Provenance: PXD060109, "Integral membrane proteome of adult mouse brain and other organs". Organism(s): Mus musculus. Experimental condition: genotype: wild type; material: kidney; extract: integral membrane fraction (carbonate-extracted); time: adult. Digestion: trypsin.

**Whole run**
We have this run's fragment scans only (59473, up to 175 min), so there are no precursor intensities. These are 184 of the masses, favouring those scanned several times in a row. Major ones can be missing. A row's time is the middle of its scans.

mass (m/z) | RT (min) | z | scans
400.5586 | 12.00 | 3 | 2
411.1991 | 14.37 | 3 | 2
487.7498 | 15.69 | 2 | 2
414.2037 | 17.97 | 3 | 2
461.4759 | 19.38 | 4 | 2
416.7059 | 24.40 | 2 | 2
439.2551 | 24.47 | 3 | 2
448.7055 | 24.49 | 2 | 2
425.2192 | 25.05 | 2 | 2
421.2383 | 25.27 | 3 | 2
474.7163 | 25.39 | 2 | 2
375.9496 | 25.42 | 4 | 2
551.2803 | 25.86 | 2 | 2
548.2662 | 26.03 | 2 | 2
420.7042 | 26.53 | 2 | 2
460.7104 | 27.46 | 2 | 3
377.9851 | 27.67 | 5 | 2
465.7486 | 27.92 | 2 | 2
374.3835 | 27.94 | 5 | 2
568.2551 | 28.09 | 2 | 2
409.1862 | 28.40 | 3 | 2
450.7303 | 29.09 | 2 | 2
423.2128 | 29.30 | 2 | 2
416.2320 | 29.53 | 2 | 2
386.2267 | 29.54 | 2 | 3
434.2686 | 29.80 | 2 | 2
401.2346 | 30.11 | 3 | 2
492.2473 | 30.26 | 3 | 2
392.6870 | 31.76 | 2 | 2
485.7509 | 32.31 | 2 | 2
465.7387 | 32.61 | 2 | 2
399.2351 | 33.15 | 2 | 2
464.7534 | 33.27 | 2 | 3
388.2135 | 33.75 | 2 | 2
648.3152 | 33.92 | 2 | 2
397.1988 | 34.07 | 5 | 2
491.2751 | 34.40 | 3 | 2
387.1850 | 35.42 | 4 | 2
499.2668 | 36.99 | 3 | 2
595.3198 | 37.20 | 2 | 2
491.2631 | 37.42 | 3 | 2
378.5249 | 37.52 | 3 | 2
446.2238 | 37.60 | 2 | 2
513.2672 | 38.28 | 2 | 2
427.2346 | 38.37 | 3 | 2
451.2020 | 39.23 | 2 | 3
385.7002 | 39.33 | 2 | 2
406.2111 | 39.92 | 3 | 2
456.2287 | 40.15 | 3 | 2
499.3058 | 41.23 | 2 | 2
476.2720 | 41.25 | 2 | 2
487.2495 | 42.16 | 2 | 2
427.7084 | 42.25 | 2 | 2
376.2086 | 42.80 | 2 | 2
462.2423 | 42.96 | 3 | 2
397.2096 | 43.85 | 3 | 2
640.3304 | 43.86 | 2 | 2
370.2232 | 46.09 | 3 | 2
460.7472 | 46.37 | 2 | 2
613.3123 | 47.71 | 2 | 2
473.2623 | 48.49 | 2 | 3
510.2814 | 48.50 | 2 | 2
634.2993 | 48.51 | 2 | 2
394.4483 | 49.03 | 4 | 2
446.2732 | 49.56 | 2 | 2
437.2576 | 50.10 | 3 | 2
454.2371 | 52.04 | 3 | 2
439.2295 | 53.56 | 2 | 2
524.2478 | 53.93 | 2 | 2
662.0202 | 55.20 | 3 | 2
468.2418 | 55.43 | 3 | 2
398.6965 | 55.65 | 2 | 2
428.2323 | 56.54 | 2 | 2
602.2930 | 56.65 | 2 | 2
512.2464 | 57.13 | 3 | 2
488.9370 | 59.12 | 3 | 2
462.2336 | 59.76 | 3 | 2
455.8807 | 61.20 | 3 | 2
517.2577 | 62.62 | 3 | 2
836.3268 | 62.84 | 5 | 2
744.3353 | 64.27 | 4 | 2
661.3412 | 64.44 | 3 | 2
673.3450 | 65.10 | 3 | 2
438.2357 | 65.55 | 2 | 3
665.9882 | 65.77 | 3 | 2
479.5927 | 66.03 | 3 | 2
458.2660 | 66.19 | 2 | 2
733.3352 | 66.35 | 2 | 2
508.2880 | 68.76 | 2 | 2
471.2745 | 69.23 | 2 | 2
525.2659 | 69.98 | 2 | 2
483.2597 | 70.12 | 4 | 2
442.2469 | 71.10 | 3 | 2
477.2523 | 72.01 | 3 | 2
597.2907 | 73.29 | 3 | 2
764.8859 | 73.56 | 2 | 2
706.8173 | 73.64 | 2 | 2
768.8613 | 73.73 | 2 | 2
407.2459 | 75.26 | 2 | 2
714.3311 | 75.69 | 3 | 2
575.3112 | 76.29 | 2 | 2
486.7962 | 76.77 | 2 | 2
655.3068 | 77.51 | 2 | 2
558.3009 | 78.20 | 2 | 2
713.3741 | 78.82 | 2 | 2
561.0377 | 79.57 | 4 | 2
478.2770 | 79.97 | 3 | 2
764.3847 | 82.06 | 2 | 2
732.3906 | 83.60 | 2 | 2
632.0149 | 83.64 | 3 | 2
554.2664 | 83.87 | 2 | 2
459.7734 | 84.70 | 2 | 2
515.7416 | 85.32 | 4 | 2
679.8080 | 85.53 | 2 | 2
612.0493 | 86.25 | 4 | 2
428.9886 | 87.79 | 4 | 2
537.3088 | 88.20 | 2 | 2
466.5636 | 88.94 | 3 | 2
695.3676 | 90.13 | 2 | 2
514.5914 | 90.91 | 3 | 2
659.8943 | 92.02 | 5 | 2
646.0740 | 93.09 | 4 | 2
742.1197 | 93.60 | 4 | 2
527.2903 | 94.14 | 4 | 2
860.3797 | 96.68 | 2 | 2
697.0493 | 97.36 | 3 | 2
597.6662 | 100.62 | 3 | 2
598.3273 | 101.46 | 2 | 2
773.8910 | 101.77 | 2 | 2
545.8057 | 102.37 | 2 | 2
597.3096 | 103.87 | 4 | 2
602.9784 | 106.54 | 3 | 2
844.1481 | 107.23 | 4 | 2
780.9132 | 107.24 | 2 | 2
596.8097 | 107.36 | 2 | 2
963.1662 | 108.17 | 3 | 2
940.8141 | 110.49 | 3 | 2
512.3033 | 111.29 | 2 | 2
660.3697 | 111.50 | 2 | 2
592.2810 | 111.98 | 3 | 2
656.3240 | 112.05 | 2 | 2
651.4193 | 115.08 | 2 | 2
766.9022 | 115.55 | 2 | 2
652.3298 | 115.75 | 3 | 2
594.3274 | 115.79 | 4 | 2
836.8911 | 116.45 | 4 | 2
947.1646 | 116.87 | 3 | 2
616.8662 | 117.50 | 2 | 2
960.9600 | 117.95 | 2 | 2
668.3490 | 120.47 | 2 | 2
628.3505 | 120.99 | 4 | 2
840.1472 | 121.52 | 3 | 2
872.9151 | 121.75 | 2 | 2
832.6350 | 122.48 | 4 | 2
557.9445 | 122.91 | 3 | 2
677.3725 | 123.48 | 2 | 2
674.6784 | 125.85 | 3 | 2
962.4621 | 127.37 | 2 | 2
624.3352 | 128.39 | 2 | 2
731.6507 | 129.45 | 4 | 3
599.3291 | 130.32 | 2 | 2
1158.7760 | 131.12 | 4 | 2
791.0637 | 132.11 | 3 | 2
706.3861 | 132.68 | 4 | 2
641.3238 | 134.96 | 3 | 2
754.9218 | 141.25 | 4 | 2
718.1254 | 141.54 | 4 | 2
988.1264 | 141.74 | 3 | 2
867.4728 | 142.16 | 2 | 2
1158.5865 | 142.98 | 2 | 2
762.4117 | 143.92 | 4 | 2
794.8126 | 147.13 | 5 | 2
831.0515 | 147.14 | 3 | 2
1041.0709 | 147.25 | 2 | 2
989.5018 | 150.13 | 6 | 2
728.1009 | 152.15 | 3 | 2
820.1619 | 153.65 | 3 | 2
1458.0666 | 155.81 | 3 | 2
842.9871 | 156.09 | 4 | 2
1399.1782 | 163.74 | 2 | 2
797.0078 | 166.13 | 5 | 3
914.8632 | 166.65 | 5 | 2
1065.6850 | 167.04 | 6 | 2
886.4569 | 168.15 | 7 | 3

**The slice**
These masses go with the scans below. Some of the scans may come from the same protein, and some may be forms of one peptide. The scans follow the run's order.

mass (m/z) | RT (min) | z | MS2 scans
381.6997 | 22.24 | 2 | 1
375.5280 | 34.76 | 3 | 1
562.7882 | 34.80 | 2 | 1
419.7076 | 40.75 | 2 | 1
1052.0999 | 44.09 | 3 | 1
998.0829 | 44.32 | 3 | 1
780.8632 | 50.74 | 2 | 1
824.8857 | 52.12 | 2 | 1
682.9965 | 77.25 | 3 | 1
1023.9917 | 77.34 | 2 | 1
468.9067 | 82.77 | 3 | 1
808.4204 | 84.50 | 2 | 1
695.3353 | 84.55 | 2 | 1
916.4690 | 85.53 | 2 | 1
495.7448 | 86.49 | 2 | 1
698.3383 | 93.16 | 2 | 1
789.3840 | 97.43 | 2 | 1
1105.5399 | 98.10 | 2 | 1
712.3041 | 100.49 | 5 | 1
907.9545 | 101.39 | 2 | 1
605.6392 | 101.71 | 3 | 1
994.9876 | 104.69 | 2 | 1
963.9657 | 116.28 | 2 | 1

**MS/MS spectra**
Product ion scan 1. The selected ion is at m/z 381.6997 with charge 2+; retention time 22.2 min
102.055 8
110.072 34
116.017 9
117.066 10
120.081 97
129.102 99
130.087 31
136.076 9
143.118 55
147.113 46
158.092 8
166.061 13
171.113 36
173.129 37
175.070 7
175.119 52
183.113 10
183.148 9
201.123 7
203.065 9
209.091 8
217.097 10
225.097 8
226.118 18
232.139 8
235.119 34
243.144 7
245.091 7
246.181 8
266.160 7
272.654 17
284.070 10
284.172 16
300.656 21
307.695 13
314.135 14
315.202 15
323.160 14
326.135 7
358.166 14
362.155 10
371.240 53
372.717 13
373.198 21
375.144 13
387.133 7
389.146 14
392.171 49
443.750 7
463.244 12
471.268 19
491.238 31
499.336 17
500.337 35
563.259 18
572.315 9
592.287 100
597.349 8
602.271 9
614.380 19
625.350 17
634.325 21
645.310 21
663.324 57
Rank 1: VATVC[Carbamidomethyl]GR (very strong)
From: Cubilin (Cubn, Q9JLB4)
Assigned peaks: y5 592.29 | y6 663.32 | a2 143.12 | y1 175.12 | y3 392.17 | b2 171.11 | y4 491.24 | y6-H2O 645.31 | y6-H2O²⁺ 323.16 | y3-NH3 375.14 | y2 232.14 | y1-NH3 158.09

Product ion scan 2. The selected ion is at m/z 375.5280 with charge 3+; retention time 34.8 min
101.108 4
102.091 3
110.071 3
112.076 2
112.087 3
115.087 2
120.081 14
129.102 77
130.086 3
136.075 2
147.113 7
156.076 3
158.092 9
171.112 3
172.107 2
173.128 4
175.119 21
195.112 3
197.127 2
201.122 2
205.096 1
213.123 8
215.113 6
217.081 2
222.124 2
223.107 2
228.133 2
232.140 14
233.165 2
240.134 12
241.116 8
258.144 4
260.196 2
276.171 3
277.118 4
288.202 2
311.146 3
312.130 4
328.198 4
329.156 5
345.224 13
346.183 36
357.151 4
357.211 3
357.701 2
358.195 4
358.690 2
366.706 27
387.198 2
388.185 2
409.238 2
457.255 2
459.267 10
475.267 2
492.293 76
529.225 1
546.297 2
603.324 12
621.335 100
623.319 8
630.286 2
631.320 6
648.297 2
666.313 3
Rank 1: FKTDSSLNGR (very strong)
From: Cubilin (Cubn, Q9JLB4)
Assigned peaks: y3 346.18 | y1 175.12 | y2 232.14 | immonium F 120.08 | y4 459.27 | y1-NH3 158.09 | y2-NH3 215.11 | y3-NH3 329.16 | immonium K 101.11 | b6 666.31 | b2 276.17 | immonium R-NH3 112.09 | y5 546.30 | b6-H2O 648.30

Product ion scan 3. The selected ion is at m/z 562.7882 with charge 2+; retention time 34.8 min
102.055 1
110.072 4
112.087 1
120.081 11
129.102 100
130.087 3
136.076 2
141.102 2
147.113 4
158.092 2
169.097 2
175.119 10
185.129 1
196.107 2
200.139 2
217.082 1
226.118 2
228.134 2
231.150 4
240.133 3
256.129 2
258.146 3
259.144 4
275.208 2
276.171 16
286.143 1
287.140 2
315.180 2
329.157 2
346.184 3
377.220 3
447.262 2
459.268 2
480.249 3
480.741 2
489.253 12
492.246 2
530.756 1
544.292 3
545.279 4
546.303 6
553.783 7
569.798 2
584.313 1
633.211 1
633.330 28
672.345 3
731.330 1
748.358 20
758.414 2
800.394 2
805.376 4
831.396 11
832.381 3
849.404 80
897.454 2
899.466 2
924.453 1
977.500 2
Same neutral mass as scan 2, at another charge and at about the same time. Shared peaks include scan 2's b2, y1, y3, y4 and y5.
Rank 1: FKTDSSLNGR (very strong)
From: Cubilin (Cubn, Q9JLB4)
Assigned peaks: y8 849.40 | y6 633.33 | y7 748.36 | b2 276.17 | y9²⁺ 489.25 | immonium F 120.08 | y8-H2O 831.40 | y1 175.12 | precursor-H2O²⁺ 553.78 | y5 546.30 | b2-NH3 259.14 | y8-NH3 832.38 | y9-H2O²⁺ 480.25 | b3 377.22 | y3 346.18 | y4 459.27 | y3-NH3 329.16 | y1-NH3 158.09 | y9-NH3²⁺ 480.74 | internal LN-CO 200.14 | b4 492.25 | y9 977.50 | internal LN 228.13 | y7-NH3 731.33 | immonium R-NH3 112.09 | internal TD 217.08

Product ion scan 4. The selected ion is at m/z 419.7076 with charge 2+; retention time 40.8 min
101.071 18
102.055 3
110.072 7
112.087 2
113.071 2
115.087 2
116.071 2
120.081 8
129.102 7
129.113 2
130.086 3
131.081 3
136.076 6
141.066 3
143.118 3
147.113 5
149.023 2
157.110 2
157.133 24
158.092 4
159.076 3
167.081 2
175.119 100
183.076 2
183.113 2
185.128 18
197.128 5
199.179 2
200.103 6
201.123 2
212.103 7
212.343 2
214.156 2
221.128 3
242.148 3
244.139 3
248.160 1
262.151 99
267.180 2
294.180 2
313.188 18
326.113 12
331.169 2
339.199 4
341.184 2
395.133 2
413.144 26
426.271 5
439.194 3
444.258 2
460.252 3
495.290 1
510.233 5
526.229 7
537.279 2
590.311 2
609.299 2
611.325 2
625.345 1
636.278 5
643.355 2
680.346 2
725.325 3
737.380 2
Rank 1: IAQLC[Trioxidation]SR (strong)
From: Cubilin (Cubn, Q9JLB4)
Assigned peaks: y1 175.12 | y2 262.15 | y3 413.14 | a2 157.13 | immonium Q 101.07 | b3 313.19 | b2 185.13 | y4 526.23 | internal AQ 200.10 | y5-H2O 636.28 | b4 426.27 | y1-NH3 158.09 | y2-H2O 244.14 | internal QL 242.15 | y6 725.33 | internal QL-CO 214.16 | immonium R 129.11 | immonium R-NH3 112.09 | y3-H2O 395.13 | y1-H2O 157.11

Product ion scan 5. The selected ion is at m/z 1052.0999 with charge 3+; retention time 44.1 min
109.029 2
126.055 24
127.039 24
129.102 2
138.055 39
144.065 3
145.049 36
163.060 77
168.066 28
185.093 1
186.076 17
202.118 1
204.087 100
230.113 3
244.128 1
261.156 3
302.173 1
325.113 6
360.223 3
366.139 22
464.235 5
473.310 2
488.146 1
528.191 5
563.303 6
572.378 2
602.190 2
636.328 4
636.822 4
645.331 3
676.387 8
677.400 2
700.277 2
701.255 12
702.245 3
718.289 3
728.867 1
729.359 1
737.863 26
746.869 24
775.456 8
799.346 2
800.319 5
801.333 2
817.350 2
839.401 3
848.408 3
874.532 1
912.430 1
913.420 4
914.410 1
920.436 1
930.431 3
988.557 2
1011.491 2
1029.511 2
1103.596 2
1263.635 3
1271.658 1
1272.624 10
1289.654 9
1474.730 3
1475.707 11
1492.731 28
Rank 1: QTC[Carbamidomethyl]DNVVIVN[Glycan:HexNAc2Hex9]K (strong)
From: Cubilin (Cubn, Q9JLB4)
Assigned peaks: HexNAc 204.09 | HexNAc fragment 138.06 | Y1 1492.73 | HexNAc-2H2O 168.07 | Y1²⁺ 746.87 | HexHexNAc 366.14 | HexNAc-H2O 186.08 | b6-NH3 701.26 | Y0 1289.65 | b7-NH3 800.32 | Hex2HexNAc 528.19 | b8-NH3 913.42 | Y0²⁺ 645.33 | Y2²⁺ 848.41 | HexNAc fragment 144.07 | b8 930.43 | y2 261.16 | b2 230.11 | y3 360.22 | b6 718.29 | b9 1029.51 | b7 817.35 | y4 473.31 | b5-NH3 602.19 | b9-H2O 1011.49 | y1-H2O 129.10 | y5 572.38 | b7-H2O 799.35 | b6-H2O 700.28 | y2-NH3 244.13 | b8-H2O 912.43 | b4-NH3 488.15 | a2 202.12

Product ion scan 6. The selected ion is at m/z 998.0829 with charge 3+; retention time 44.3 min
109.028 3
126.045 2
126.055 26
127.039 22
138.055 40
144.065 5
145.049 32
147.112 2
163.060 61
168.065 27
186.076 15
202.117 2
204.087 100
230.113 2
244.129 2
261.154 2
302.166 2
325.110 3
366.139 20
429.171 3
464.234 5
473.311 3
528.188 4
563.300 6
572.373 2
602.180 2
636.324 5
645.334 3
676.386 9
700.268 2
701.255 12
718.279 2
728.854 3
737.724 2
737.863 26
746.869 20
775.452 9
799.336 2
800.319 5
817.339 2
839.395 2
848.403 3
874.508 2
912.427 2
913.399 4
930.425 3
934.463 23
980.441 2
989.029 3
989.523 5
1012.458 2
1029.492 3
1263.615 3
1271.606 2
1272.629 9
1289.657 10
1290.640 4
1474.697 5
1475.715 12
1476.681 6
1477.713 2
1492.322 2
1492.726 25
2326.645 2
Rank 1: QTC[Carbamidomethyl]DNVVIVN[Glycan:HexNAc2Hex8]K (strong)
From: Cubilin (Cubn, Q9JLB4)
Assigned peaks: HexNAc 204.09 | HexNAc fragment 138.06 | HexNAc-2H2O 168.07 | Y1 1492.73 | Y1²⁺ 746.87 | HexHexNAc 366.14 | HexNAc-H2O 186.08 | b6-NH3 701.26 | Y0 1289.66 | b7-NH3 800.32 | HexNAc fragment 144.07 | b8-NH3 913.40 | Hex2HexNAc 528.19 | b8 930.43 | y4 473.31 | Y0²⁺ 645.33 | Y2²⁺ 848.40 | b9 1029.49 | b6 718.28 | y2 261.15 | b7-H2O 799.34 | b7 817.34 | b2 230.11 | b6-H2O 700.27 | y5 572.37 | y2-NH3 244.13 | y1 147.11 | b5-NH3 602.18 | a2 202.12 | b9-NH3 1012.46 | b8-H2O 912.43

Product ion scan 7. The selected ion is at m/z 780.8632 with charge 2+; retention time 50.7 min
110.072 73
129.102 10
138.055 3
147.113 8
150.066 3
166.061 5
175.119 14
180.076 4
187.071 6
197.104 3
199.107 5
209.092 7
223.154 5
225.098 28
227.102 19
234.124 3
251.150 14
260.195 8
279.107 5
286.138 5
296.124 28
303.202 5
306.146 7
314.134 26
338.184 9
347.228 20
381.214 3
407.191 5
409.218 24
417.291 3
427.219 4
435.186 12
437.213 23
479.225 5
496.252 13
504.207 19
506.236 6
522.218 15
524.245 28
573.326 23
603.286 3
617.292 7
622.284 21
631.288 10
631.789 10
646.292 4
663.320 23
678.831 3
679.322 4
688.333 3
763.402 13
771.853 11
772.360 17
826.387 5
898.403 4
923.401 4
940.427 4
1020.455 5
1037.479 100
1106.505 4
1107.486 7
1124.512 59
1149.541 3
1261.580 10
Rank 1: GEIHSPNYPNNYR (very strong)
From: Cubilin (Cubn, Q9JLB4)
Assigned peaks: y8 1037.48 | immonium H 110.07 | y9 1124.51 | internal HS 225.10 | b5 524.25 | a4 409.22 | y5 663.32 | b4 437.21 | y10-H2O²⁺ 622.28 | precursor-H2O²⁺ M+1 772.36 | internal IH 251.15 | y1 175.12 | a5 496.25 | precursor-H2O²⁺ 771.85 | y10²⁺ M+1 631.79 | y10 1261.58 | y10²⁺ 631.29 | y2 338.18 | y9-NH3 1107.49 | b2 187.07 | b5-H2O 506.24 | y6 826.39 | internal IH-CO 223.15 | y8-NH3 1020.46 | y11-NH3²⁺ 679.32 | y7 940.43 | y5-NH3 646.29 | b8 898.40 | y9-H2O 1106.51 | y7-NH3 923.40 | internal HS-CO 197.10 | y11-H2O²⁺ 678.83 | b6-H2O 603.29

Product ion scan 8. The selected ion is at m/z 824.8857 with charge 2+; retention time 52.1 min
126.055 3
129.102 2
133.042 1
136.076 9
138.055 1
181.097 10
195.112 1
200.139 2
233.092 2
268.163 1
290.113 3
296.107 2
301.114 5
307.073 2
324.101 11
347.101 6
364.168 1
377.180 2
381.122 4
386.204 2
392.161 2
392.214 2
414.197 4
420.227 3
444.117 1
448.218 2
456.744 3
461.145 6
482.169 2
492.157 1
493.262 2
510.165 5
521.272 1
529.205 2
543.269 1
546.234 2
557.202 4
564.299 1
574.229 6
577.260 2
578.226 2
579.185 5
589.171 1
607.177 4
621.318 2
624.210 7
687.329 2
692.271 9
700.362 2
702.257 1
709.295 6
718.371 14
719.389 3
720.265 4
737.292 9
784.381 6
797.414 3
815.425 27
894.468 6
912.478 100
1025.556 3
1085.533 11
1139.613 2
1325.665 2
Rank 1: YC[Carbamidomethyl]GENIPPPGATTGSK (very strong)
From: Cubilin (Cubn, Q9JLB4)
Assigned peaks: y10 912.48 | y9 815.43 | y8 718.37 | b2 324.10 | immonium Y 136.08 | b6 737.29 | b5 624.21 | a6 709.30 | internal C[Carbamidomethyl]GE 347.10 | y10-H2O 894.47 | internal C[Carbamidomethyl]GEN 461.15 | b4 510.17 | internal GEN 301.11 | b5-NH3 607.18 | b6-NH3 720.27 | b3 381.12 | internal GENI 414.20 | y11 1025.56 | internal PPPGA 420.23 | y9-H2O 797.41 | y10²⁺ 456.74 | a2 296.11 | y5 493.26 | y14 1325.67 | y8-H2O 700.36 | y12 1139.61 | y4 392.21 | a4 482.17 | y7 621.32 | y1-H2O 129.10 | immonium C(cam) 133.04 | internal PP 195.11 | b4-H2O 492.16 | y6 564.30 | internal PPPGAT 521.27

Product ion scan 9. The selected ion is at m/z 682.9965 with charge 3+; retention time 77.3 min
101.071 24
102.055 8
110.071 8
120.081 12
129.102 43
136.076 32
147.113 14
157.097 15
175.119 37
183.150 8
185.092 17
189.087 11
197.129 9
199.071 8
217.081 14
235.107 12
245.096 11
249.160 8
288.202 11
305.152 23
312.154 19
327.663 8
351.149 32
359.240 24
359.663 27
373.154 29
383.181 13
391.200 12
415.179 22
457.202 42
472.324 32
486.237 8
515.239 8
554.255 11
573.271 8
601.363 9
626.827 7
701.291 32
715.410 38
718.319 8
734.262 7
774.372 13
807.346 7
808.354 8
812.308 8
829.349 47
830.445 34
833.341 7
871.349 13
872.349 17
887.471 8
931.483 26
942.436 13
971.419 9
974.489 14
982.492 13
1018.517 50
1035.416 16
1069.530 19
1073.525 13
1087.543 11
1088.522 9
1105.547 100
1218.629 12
Rank 1: SPSANPM[Oxidation]QISSTDNELAIR (very strong)
From: Cubilin (Cubn, Q9JLB4)
Assigned peaks: y10 1105.55 | y9 1018.52 | b8 829.35 | b5 457.20 | y6 715.41 | y1 175.12 | y7 830.45 | y4 472.32 | b7 701.29 | internal PM[Oxidation]Q 373.15 | y8 931.48 | immonium Q 101.07 | y3 359.24 | b2 185.09 | a2 157.10 | internal TD 217.08 | b9 942.44 | y11 1218.63 | y2 288.20 | internal PM[Oxidation] 245.10 | b6 554.26 | internal ST 189.09 | y10-H2O 1087.54 | y10-NH3 1088.52 | y5 601.36 | internal PM[Oxidation]QI 486.24 | immonium E 102.06 | internal PM[Oxidation]QIS 573.27 | internal TD-H2O 199.07

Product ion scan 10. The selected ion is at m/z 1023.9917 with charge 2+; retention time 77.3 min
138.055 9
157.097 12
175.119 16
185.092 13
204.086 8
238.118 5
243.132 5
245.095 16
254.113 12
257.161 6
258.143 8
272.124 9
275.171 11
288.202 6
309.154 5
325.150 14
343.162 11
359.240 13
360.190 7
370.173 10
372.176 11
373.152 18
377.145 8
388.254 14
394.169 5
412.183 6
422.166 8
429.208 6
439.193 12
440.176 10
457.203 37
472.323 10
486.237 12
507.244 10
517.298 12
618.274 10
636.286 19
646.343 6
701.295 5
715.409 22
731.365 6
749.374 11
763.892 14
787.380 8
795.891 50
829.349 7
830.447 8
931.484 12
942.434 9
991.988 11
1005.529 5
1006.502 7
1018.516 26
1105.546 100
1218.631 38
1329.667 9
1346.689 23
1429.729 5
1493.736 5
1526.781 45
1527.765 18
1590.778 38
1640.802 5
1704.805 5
The same neutral mass as scan 9, at another charge and at about the same time. The peaks in common include that scan's y2, y3, y4, y6, y8, y9, y10 and y11.
Rank 1: SPSANPM[Oxidation]QISSTDNELAIR (very strong)
From: Cubilin (Cubn, Q9JLB4)
Assigned peaks: y10 1105.55 | y14²⁺ 795.89 | y14-CH4SO 1526.78 | y11 1218.63 | y14 1590.78 | b5 457.20 | y9 1018.52 | y12 1346.69 | y6 715.41 | internal PM[Oxidation]Q 373.15 | y1 175.12 | internal PM[Oxidation] 245.10 | y14-CH4SO²⁺ 763.89 | b4-H2O 325.15 | b2 185.09 | y3 359.24 | b3-H2O 254.11 | a2 157.10 | b5-H2O 439.19 | y8 931.48 | internal PM[Oxidation]QI 486.24 | precursor-CH4SO²⁺ 991.99 | b4 343.16 | internal PSAN 370.17 | b5-NH3 440.18 | y4 472.32 | y12-NH3 1329.67 | b9 942.43 | b3 272.12 | y14-NH3²⁺ 787.38 | b8 829.35 | a5 429.21 | y2 288.20 | y13 1493.74 | b7 701.30 | internal EL 243.13 | y13-CH4SO 1429.73

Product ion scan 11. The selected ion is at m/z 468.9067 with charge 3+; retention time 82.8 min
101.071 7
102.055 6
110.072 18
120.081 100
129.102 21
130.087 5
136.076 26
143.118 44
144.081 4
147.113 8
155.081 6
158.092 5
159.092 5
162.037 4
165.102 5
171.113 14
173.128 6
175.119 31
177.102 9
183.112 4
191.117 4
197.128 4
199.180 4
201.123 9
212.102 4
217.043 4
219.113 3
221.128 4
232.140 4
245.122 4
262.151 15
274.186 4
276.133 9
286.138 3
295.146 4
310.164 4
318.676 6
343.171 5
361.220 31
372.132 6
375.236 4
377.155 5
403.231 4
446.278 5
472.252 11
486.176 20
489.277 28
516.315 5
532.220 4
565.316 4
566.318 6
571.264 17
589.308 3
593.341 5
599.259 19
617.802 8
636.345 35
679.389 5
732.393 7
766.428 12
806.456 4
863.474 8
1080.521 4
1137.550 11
Rank 1: AVPGGC[Carbamidomethyl]GGIFQVSR (very strong)
From: Cubilin (Cubn, Q9JLB4)
Assigned peaks: immonium F 120.08 | a2 143.12 | y5 636.35 | y1 175.12 | y3 361.22 | y4 489.28 | internal PGGC[Carbamidomethyl]GG 486.18 | b7 599.26 | a7 571.26 | y2 262.15 | b2 171.11 | y4-NH3 472.25 | y11 1137.55 | internal FQ 276.13 | y8 863.47 | y12²⁺ 617.80 | immonium Q 101.07 | y5²⁺ 318.68 | internal PGGC[Carbamidomethyl] 372.13 | internal PG 155.08 | y1-NH3 158.09 | internal PGG 212.10 | y2-NH3 245.12 | y7 806.46 | y10 1080.52 | internal VP 197.13 | y5-NH3²⁺ 310.16

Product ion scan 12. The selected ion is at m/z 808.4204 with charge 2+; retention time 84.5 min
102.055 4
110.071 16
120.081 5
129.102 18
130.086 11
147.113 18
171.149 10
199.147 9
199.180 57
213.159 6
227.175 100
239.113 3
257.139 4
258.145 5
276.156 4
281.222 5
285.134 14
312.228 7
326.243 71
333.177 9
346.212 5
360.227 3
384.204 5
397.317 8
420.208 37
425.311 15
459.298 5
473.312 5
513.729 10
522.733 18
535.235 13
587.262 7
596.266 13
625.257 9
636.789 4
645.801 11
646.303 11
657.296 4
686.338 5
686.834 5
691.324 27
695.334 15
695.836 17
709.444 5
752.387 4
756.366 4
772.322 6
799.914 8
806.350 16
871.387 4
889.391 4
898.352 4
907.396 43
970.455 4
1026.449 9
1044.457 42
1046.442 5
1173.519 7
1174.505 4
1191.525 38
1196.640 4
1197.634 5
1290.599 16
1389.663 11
Rank 1: LIVVFHTDGVDSGEK (very strong)
From: Cubilin (Cubn, Q9JLB4)
Assigned peaks: b2 227.18 | b3 326.24 | a2 199.18 | y9 907.40 | y10 1044.46 | y11 1191.53 | y4 420.21 | y7 691.32 | y10²⁺ 522.73 | y1-H2O 129.10 | y1 147.11 | y13²⁺ M+1 695.84 | y8 806.35 | y12 1290.60 | immonium H 110.07 | y13²⁺ 695.33 | b4 425.31 | internal FH 285.13 | y11²⁺ 596.27 | y5 535.24 | y1-NH3 130.09 | y13 1389.66 | y12²⁺ M+1 646.30 | y12²⁺ 645.80 | y10-H2O²⁺ 513.73 | y3 333.18 | y10-H2O 1026.45 | a4 397.32 | internal IVV 312.23 | y11-H2O²⁺ 587.26 | y11-H2O 1173.52 | internal IV 213.16 | internal IVVF 459.30 | immonium F 120.08 | b6 709.44 | y2-H2O 258.15 | b11 M+1 1197.63 | internal VFH 384.20 | internal VVF 346.21 | y11-NH3 1174.51 | b11 1196.64 | y9-H2O 889.39 | y12-H2O²⁺ 636.79 | immonium E 102.06 | y2 276.16 | internal FH-CO 257.14 | internal HT 239.11

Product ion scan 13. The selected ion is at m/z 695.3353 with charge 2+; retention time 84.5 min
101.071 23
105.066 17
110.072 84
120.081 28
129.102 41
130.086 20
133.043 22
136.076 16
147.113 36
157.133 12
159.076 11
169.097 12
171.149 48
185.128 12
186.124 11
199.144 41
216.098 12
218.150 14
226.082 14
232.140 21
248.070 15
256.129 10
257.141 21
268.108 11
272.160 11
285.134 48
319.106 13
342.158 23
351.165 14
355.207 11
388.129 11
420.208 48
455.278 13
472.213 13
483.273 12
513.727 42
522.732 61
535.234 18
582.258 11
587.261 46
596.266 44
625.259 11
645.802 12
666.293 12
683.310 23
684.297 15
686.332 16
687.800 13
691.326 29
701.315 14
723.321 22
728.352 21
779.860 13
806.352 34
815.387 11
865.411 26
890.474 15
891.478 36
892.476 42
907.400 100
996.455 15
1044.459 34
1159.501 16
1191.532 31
Against scan 12, this peptide measures about 226.17 Da lighter. The peaks in common include that scan's y7, y8, y9, y10, y10²⁺, y11, y11²⁺ and y12²⁺. Moved by the same mass: scan 12's b4 to 199.14 (b2 here), b6 to 483.27 (b4 here).
Rank 1: VVFHTDGVDSGEK (very strong)
From: Cubilin (Cubn, Q9JLB4)
Assigned peaks: y9 907.40 | immonium H 110.07 | y10²⁺ 522.73 | a2 171.15 | y4 420.21 | internal FH 285.13 | y11-H2O²⁺ 587.26 | y11²⁺ 596.27 | y10-H2O²⁺ 513.73 | b2 199.14 | y1-H2O 129.10 | y1 147.11 | y10 1044.46 | y8 806.35 | y11 1191.53 | y7 691.33 | immonium F 120.08 | internal FH-CO 257.14 | y1-NH3 130.09 | y5 535.23 | precursor-H2O²⁺ 686.33 | a4 455.28 | b4 483.27 | y12²⁺ 645.80

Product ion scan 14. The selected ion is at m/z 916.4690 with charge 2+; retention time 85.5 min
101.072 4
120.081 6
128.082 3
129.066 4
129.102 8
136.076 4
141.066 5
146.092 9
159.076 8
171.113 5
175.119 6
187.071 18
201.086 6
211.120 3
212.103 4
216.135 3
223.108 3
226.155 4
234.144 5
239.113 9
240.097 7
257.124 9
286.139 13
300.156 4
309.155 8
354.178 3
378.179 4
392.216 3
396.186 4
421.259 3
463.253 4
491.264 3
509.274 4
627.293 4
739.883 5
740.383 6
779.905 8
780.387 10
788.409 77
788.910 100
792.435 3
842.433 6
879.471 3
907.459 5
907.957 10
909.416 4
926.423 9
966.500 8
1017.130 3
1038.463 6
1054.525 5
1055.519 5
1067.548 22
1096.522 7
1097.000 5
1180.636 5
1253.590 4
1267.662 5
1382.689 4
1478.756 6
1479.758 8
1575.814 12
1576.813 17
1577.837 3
Rank 1: QQPPNSITSSGNSLFVR (very strong)
From: Cubilin (Cubn, Q9JLB4)
Assigned peaks: y15²⁺ M+1 788.91 | y15²⁺ 788.41 | y10 1067.55 | y15 M+1 1576.81 | y15 1575.81 | precursor-NH3²⁺ 907.96 | b2-H2O 239.11 | b2 257.12 | y14 M+1 1479.76 | y9 966.50 | internal PPN 309.16 | y15-NH3²⁺ 779.91 | b2-NH3 240.10 | y1 175.12 | immonium F 120.08 | y14 1478.76 | y14²⁺ M+1 740.38 | y14²⁺ 739.88 | y11 1180.64 | y12 1267.66 | precursor-H2O²⁺ 907.46 | internal PPNS 396.19 | a1 101.07 | internal PPNSI 509.27 | y8 879.47 | y7 792.44 | b3 354.18 | y3 421.26
Likely co-fragmented peptide: GEVAEMFSYEESNPKDPAAETESKEESTEASASK (4+, m/z 916.90): b2 187.07 | y2 234.14 | b3 286.14 | y4 392.22 | y5 463.25 | y9 909.42 | y10 1038.46 | y12 1253.59

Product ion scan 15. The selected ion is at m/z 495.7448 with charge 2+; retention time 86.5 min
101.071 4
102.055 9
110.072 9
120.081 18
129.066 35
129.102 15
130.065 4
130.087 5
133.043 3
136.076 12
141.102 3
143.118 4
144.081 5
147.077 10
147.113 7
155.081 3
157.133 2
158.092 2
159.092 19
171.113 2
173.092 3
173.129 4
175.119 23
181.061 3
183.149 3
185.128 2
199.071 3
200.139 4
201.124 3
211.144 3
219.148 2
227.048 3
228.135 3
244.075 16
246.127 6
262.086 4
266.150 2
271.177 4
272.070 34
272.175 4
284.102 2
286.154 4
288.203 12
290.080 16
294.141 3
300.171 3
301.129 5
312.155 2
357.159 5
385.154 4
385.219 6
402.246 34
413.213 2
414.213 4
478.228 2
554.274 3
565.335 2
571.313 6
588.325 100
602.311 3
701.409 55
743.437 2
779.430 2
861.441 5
Rank 1: EC[Carbamidomethyl]IWNIR (very strong)
From: Cubilin (Cubn, Q9JLB4)
Assigned peaks: y4 588.33 | y5 701.41 | y3 402.25 | b2-H2O 272.07 | y1 175.12 | immonium W 159.09 | b2 290.08 | y2 288.20 | a1 102.06 | y3-NH3 385.22 | y6 861.44 | internal WN 301.13 | y2-NH3 271.18 | internal IWN 414.21 | internal IW-CO 272.18 | y4-NH3²⁺ 286.15 | b3-H2O 385.15 | a2 262.09 | internal NI-CO 200.14 | internal NI 228.14 | internal IW 300.17 | immonium C(cam) 133.04 | y1-NH3 158.09

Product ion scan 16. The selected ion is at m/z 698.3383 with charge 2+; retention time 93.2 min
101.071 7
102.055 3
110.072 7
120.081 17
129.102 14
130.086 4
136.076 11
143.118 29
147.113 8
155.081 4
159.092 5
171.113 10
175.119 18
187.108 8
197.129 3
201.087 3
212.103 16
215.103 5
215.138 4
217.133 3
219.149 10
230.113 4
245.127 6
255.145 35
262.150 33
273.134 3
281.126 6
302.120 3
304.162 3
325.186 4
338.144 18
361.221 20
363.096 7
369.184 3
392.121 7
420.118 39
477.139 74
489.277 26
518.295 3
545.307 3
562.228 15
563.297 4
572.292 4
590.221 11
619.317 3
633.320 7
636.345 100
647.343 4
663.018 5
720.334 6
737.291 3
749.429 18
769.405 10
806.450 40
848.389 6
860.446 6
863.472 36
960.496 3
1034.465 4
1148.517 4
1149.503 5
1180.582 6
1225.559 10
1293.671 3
Relative to scan 11, this peptide measures about 9.04 Da lighter. Recurring here: that scan's b2, y1, y2, y3, y4, y5, y7 and y8. Shifted by that mass: that scan's b7 to 590.22.
Rank 1: AVPGGC[Trioxidation]GGIFQVSR (strong)
From: Cubilin (Cubn, Q9JLB4)
Assigned peaks: y5 636.35 | internal PGGC[Trioxidation]GG 477.14 | y7 806.45 | internal PGGC[Trioxidation]G 420.12 | y8 863.47 | y2 262.15 | a2 143.12 | y4 489.28 | y3 361.22 | y1 175.12 | y6 749.43 | immonium F 120.08 | internal PGG 212.10 | a7 562.23 | b7 590.22 | y12 1225.56 | b2 171.11 | internal VS 187.11 | immonium Q 101.07 | internal PGGC[Trioxidation] 363.10 | y2-NH3 245.13 | b4 325.19 | internal PG 155.08 | internal VP 197.13 | y5-NH3 619.32

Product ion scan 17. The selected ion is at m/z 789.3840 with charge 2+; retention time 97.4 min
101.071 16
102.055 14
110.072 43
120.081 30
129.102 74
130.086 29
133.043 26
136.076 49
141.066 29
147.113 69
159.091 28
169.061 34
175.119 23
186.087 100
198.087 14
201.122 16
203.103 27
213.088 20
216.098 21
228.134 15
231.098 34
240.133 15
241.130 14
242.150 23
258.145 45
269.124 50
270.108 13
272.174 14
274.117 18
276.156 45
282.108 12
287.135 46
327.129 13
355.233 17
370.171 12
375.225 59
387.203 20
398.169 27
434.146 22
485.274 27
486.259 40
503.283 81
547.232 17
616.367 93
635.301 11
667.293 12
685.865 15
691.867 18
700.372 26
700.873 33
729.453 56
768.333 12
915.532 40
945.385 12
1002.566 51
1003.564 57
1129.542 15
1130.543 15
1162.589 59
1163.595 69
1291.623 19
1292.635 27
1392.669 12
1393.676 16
Rank 1: ANTEC[Carbamidomethyl]SWIIQVEK (very strong)
From: Cubilin (Cubn, Q9JLB4)
Assigned peaks: b2 186.09 | y5 616.37 | y4 503.28 | y1-H2O 129.10 | y1 147.11 | y9 M+1 1163.60 | y3 375.23 | y9 1162.59 | y8 M+1 1003.56 | y6 729.45 | y8 1002.57 | b3-H2O 269.12 | b3 287.14 | y2-H2O 258.15 | y2 276.16 | y4-NH3 486.26 | y7 915.53 | b2-NH3 169.06 | internal TE 231.10 | y1-NH3 130.09 | immonium W 159.09 | internal TE-CO 203.10 | y10 M+1 1292.64 | y4-H2O 485.27 | b4-H2O 398.17 | immonium C(cam) 133.04 | internal IQ 242.15 | internal NT 216.10 | internal SWI 387.20 | internal TE-H2O 213.09 | y10 1291.62 | internal SW 274.12 | internal IIQ 355.23 | internal C[Carbamidomethyl]SWI 547.23 | y11 M+1 1393.68 | immonium Q 101.07 | internal QV 228.13 | internal NT-H2O 198.09 | immonium E 102.06 | b3-NH3 270.11 | b8-NH3 945.39 | y11 1392.67

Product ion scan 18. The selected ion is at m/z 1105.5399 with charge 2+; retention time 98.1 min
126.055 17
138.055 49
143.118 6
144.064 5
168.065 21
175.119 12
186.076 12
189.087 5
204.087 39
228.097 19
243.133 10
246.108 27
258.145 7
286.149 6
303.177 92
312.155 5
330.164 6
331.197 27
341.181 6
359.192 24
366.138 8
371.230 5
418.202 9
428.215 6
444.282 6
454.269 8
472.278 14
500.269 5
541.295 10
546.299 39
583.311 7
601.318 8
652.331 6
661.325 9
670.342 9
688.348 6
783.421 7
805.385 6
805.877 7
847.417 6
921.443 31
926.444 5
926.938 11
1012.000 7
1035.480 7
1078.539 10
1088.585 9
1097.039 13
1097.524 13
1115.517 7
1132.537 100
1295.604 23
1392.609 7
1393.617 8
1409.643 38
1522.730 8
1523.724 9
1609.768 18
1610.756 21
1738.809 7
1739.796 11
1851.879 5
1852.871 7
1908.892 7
Rank 1: TSGILESINYPNPYDKDQR (very strong)
From: Cubilin (Cubn, Q9JLB4)
Assigned peaks: y9 1132.54 | y2 303.18 | y4 546.30 | y11 1409.64 | y7 921.44 | b3 246.11 | a4 331.20 | b4 359.19 | y10 1295.60 | b3-H2O 228.10 | y13 1609.77 | b5 472.28 | y1 175.12 | y15²⁺ M+1 926.94 | b10 1078.54 | internal LE 243.13 | y12 M+1 1523.72 | y3 418.20 | b7-H2O 670.34 | y5 661.33 | y11-NH3 M+1 1393.62 | b5-H2O 454.27 | y12 1522.73 | b6 601.32 | y11-NH3 1392.61 | y14 1738.81 | internal SGI 258.15 | b6-H2O 583.31 | y15 M+1 1852.87 | y8 1035.48 | y9-NH3 1115.52 | b8-H2O 783.42 | a5 444.28 | b7 688.35 | internal LES 330.16 | y13²⁺ 805.39 | y2-NH3 286.15 | b4-H2O 341.18 | y15²⁺ 926.44 | internal SGIL 371.23 | y15 1851.88 | b2 189.09 | internal LES-H2O 312.16

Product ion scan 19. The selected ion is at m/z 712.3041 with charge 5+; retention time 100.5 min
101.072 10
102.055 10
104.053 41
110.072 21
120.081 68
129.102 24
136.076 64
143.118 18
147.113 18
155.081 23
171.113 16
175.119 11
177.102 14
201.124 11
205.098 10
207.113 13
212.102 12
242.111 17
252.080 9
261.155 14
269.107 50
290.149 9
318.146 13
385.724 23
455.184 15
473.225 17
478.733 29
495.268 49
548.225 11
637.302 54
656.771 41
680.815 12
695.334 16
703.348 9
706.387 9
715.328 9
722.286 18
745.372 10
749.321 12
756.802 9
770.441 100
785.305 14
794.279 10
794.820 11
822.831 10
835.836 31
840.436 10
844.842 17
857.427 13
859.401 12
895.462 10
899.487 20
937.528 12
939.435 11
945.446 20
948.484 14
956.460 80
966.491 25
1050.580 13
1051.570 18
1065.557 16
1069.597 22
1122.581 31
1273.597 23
Rank 1: MHWFIHGC[Carbamidomethyl]GGEMSGTMGSFSSPGYPNSYPHNK (strong)
From: Cubilin (Cubn, Q9JLB4)
Assigned peaks: y8 956.46 | immonium F 120.08 | immonium Y 136.08 | y11²⁺ 637.30 | b2 269.11 | y4 495.27 | immonium M 104.05 | b11²⁺ 656.77 | b15-H2O²⁺ 835.84 | y8²⁺ 478.73 | y1-H2O 129.10 | y11 1273.60 | internal PG 155.08 | immonium H 110.07 | y1 147.11 | b12²⁺ 722.29 | b15²⁺ 844.84 | internal SPG 242.11 | b3 455.18 | y2 261.16 | internal PGY 318.15 | internal PN 212.10 | y12²⁺ 680.82 | y7 859.40 | y21³⁺ 749.32 | y8-NH3 939.44 | immonium E 102.06 | b13-H2O²⁺ 756.80

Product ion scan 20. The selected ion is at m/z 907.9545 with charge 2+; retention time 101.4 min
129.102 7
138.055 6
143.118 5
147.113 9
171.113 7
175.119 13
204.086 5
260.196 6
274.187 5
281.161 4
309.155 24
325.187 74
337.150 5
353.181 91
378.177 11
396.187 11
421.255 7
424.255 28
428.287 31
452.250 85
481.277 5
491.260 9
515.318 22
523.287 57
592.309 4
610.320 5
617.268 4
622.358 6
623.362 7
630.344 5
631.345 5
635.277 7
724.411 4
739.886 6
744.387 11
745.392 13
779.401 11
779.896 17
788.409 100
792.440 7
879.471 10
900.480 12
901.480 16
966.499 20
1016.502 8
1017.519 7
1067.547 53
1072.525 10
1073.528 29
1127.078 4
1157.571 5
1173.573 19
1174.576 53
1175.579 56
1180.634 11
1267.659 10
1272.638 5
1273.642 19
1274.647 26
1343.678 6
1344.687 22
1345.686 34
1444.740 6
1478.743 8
Against scan 14, this peptide measures about 17.03 Da lighter. The peaks in common include that scan's y8, y9, y10, y11, y12, y14, y14²⁺ and y15²⁺. Moved by the same mass: that scan's b3 to 337.15.
Rank 1: [Gln->pyro-Glu]-QQPPNSITSSGNSLFVR (very strong)
From: Cubilin (Cubn, Q9JLB4)
Assigned peaks: y15²⁺ 788.41 | y10 1067.55 | a3 309.16 | y9 966.50 | y15-NH3²⁺ 779.90 | y1 175.12 | y11 1180.63 | internal PPNS 396.19 | y15-H2O²⁺ 779.40 | y8 879.47 | y12 1267.66 | y14 1478.74 | y3 421.26 | y7 792.44 | b6 635.28 | y14²⁺ 739.89 | y2 274.19 | b3 337.15 | internal PPNSIT 610.32 | b6-H2O 617.27

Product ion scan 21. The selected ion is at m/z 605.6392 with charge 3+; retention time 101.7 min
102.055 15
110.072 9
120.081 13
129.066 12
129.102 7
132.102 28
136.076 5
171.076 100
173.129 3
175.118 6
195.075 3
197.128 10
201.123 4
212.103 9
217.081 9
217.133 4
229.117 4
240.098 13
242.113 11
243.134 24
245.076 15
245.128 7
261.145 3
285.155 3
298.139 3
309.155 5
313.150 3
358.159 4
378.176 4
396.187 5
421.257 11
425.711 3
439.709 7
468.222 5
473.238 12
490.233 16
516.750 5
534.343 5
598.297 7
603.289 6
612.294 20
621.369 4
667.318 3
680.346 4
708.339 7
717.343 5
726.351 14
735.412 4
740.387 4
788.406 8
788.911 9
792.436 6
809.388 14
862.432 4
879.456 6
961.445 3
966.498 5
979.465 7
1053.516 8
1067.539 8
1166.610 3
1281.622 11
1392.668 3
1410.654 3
The same neutral mass as scan 20, at another charge and at about the same time. Recurring here: that scan's y1, y3, y7, y8, y9, y10 and y15²⁺.
Rank 1: [Gln->pyro-Glu]-QQPPNSITSSGNSLFVR (very strong)
From: Cubilin (Cubn, Q9JLB4)
Assigned peaks: b2 240.10 | immonium F 120.08 | y3 421.26 | a2 212.10 | y15²⁺ M+1 788.91 | y15²⁺ 788.41 | y10 1067.54 | y1 175.12 | y7 792.44 | y8 879.46 | y4 534.34 | y9 966.50 | a3 309.16 | y6 735.41 | y8-NH3 862.43 | y5 621.37

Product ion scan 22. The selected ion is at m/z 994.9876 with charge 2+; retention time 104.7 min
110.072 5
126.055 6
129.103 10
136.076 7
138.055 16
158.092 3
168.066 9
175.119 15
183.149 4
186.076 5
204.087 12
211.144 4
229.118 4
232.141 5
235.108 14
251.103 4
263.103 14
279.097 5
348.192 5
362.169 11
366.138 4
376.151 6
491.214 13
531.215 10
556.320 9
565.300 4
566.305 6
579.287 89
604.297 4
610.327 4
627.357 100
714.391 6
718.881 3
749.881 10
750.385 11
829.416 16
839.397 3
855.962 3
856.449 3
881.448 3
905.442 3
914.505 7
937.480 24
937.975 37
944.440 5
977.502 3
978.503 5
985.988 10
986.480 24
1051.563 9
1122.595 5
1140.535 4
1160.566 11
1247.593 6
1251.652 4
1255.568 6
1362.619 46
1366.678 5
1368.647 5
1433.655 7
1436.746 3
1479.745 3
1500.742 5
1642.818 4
Rank 1: DFVEILDGRDSDAPVQGR (very strong)
From: Cubilin (Cubn, Q9JLB4)
Assigned peaks: y6 627.36 | y11²⁺ 579.29 | b12 1362.62 | y17²⁺ M+1 937.98 | y17²⁺ 937.48 | precursor-NH3²⁺ 986.48 | y8 829.42 | y1 175.12 | b2 263.10 | a2 235.11 | b4 491.21 | y14²⁺ M+1 750.39 | b3 362.17 | b10 1160.57 | precursor-H2O²⁺ 985.99 | y14²⁺ 749.88 | y5 556.32 | b13 1433.66 | b11 1247.59 | y12-NH3 1255.57 | y2 232.14 | y9 944.44 | y13-NH3 1368.65 | y11-NH3 1140.54 | internal VE 229.12 | b5 604.30 | y6-NH3 610.33 | y1-NH3 158.09

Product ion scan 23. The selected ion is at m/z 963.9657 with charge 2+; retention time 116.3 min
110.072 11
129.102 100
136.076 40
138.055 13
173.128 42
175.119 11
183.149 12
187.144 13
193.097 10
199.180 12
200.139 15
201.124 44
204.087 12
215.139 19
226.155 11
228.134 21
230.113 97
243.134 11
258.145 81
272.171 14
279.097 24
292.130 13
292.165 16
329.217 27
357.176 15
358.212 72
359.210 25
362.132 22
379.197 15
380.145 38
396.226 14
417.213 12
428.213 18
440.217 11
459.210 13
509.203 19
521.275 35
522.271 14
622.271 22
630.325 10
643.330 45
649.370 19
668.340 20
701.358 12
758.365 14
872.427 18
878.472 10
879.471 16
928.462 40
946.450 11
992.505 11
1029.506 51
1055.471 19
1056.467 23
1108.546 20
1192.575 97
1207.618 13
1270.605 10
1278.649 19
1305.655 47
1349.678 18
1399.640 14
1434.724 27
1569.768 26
Rank 1: YDTLEIYTGLDFHSPR (very strong)
From: Cubilin (Cubn, Q9JLB4)
Assigned peaks: y10 1192.58 | y9 1029.51 | y11 1305.66 | y5 643.33 | y8 928.46 | immonium Y 136.08 | b3 380.15 | b2 279.10 | b5 622.27 | b3-H2O 362.13 | y6 758.37 | y2 272.17 | internal DTLE 459.21 | y1 175.12 | immonium H 110.07

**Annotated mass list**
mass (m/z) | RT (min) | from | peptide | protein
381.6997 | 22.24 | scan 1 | VATVC[Carbamidomethyl]GR | Cubn
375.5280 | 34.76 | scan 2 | FKTDSSLNGR | Cubn
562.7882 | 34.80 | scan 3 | FKTDSSLNGR | Cubn
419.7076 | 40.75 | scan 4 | IAQLC[Trioxidation]SR | Cubn
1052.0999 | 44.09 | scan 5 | QTC[Carbamidomethyl]DNVVIVN[Glycan:HexNAc2Hex9]K | Cubn
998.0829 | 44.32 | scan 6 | QTC[Carbamidomethyl]DNVVIVN[Glycan:HexNAc2Hex8]K | Cubn
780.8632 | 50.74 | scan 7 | GEIHSPNYPNNYR | Cubn
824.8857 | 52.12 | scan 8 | YC[Carbamidomethyl]GENIPPPGATTGSK | Cubn
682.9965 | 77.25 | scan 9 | SPSANPM[Oxidation]QISSTDNELAIR | Cubn
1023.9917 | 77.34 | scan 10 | SPSANPM[Oxidation]QISSTDNELAIR | Cubn
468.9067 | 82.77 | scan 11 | AVPGGC[Carbamidomethyl]GGIFQVSR | Cubn
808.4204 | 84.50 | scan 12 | LIVVFHTDGVDSGEK | Cubn
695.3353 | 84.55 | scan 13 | VVFHTDGVDSGEK | Cubn
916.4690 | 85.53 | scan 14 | QQPPNSITSSGNSLFVR | Cubn
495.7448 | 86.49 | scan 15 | EC[Carbamidomethyl]IWNIR | Cubn
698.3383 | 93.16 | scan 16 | AVPGGC[Trioxidation]GGIFQVSR | Cubn
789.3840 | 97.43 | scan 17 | ANTEC[Carbamidomethyl]SWIIQVEK | Cubn
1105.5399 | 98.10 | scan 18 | TSGILESINYPNPYDKDQR | Cubn
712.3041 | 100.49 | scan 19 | MHWFIHGC[Carbamidomethyl]GGEMSGTMGSFSSPGYPNSYPHNK | Cubn
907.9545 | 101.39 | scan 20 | [Gln->pyro-Glu]-QQPPNSITSSGNSLFVR | Cubn
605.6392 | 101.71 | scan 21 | [Gln->pyro-Glu]-QQPPNSITSSGNSLFVR | Cubn
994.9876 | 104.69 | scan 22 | DFVEILDGRDSDAPVQGR | Cubn
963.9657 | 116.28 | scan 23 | YDTLEIYTGLDFHSPR | Cubn

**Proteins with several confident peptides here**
- Scans 1, 2, 3, 4, 5, 6, 7, 8, 9, 10, 11, 12, 13, 14, 15, 16, 17, 18, 19, 20, 21, 22 and 23: 17 peptides of Cubilin (Cubn, Q9JLB4). These scans cover residues 1276-1305, 1350-1380, 1384-1422, 1446-1497, 1505-1544, 1577-1600 and 1678-1695 of its 3623 residues.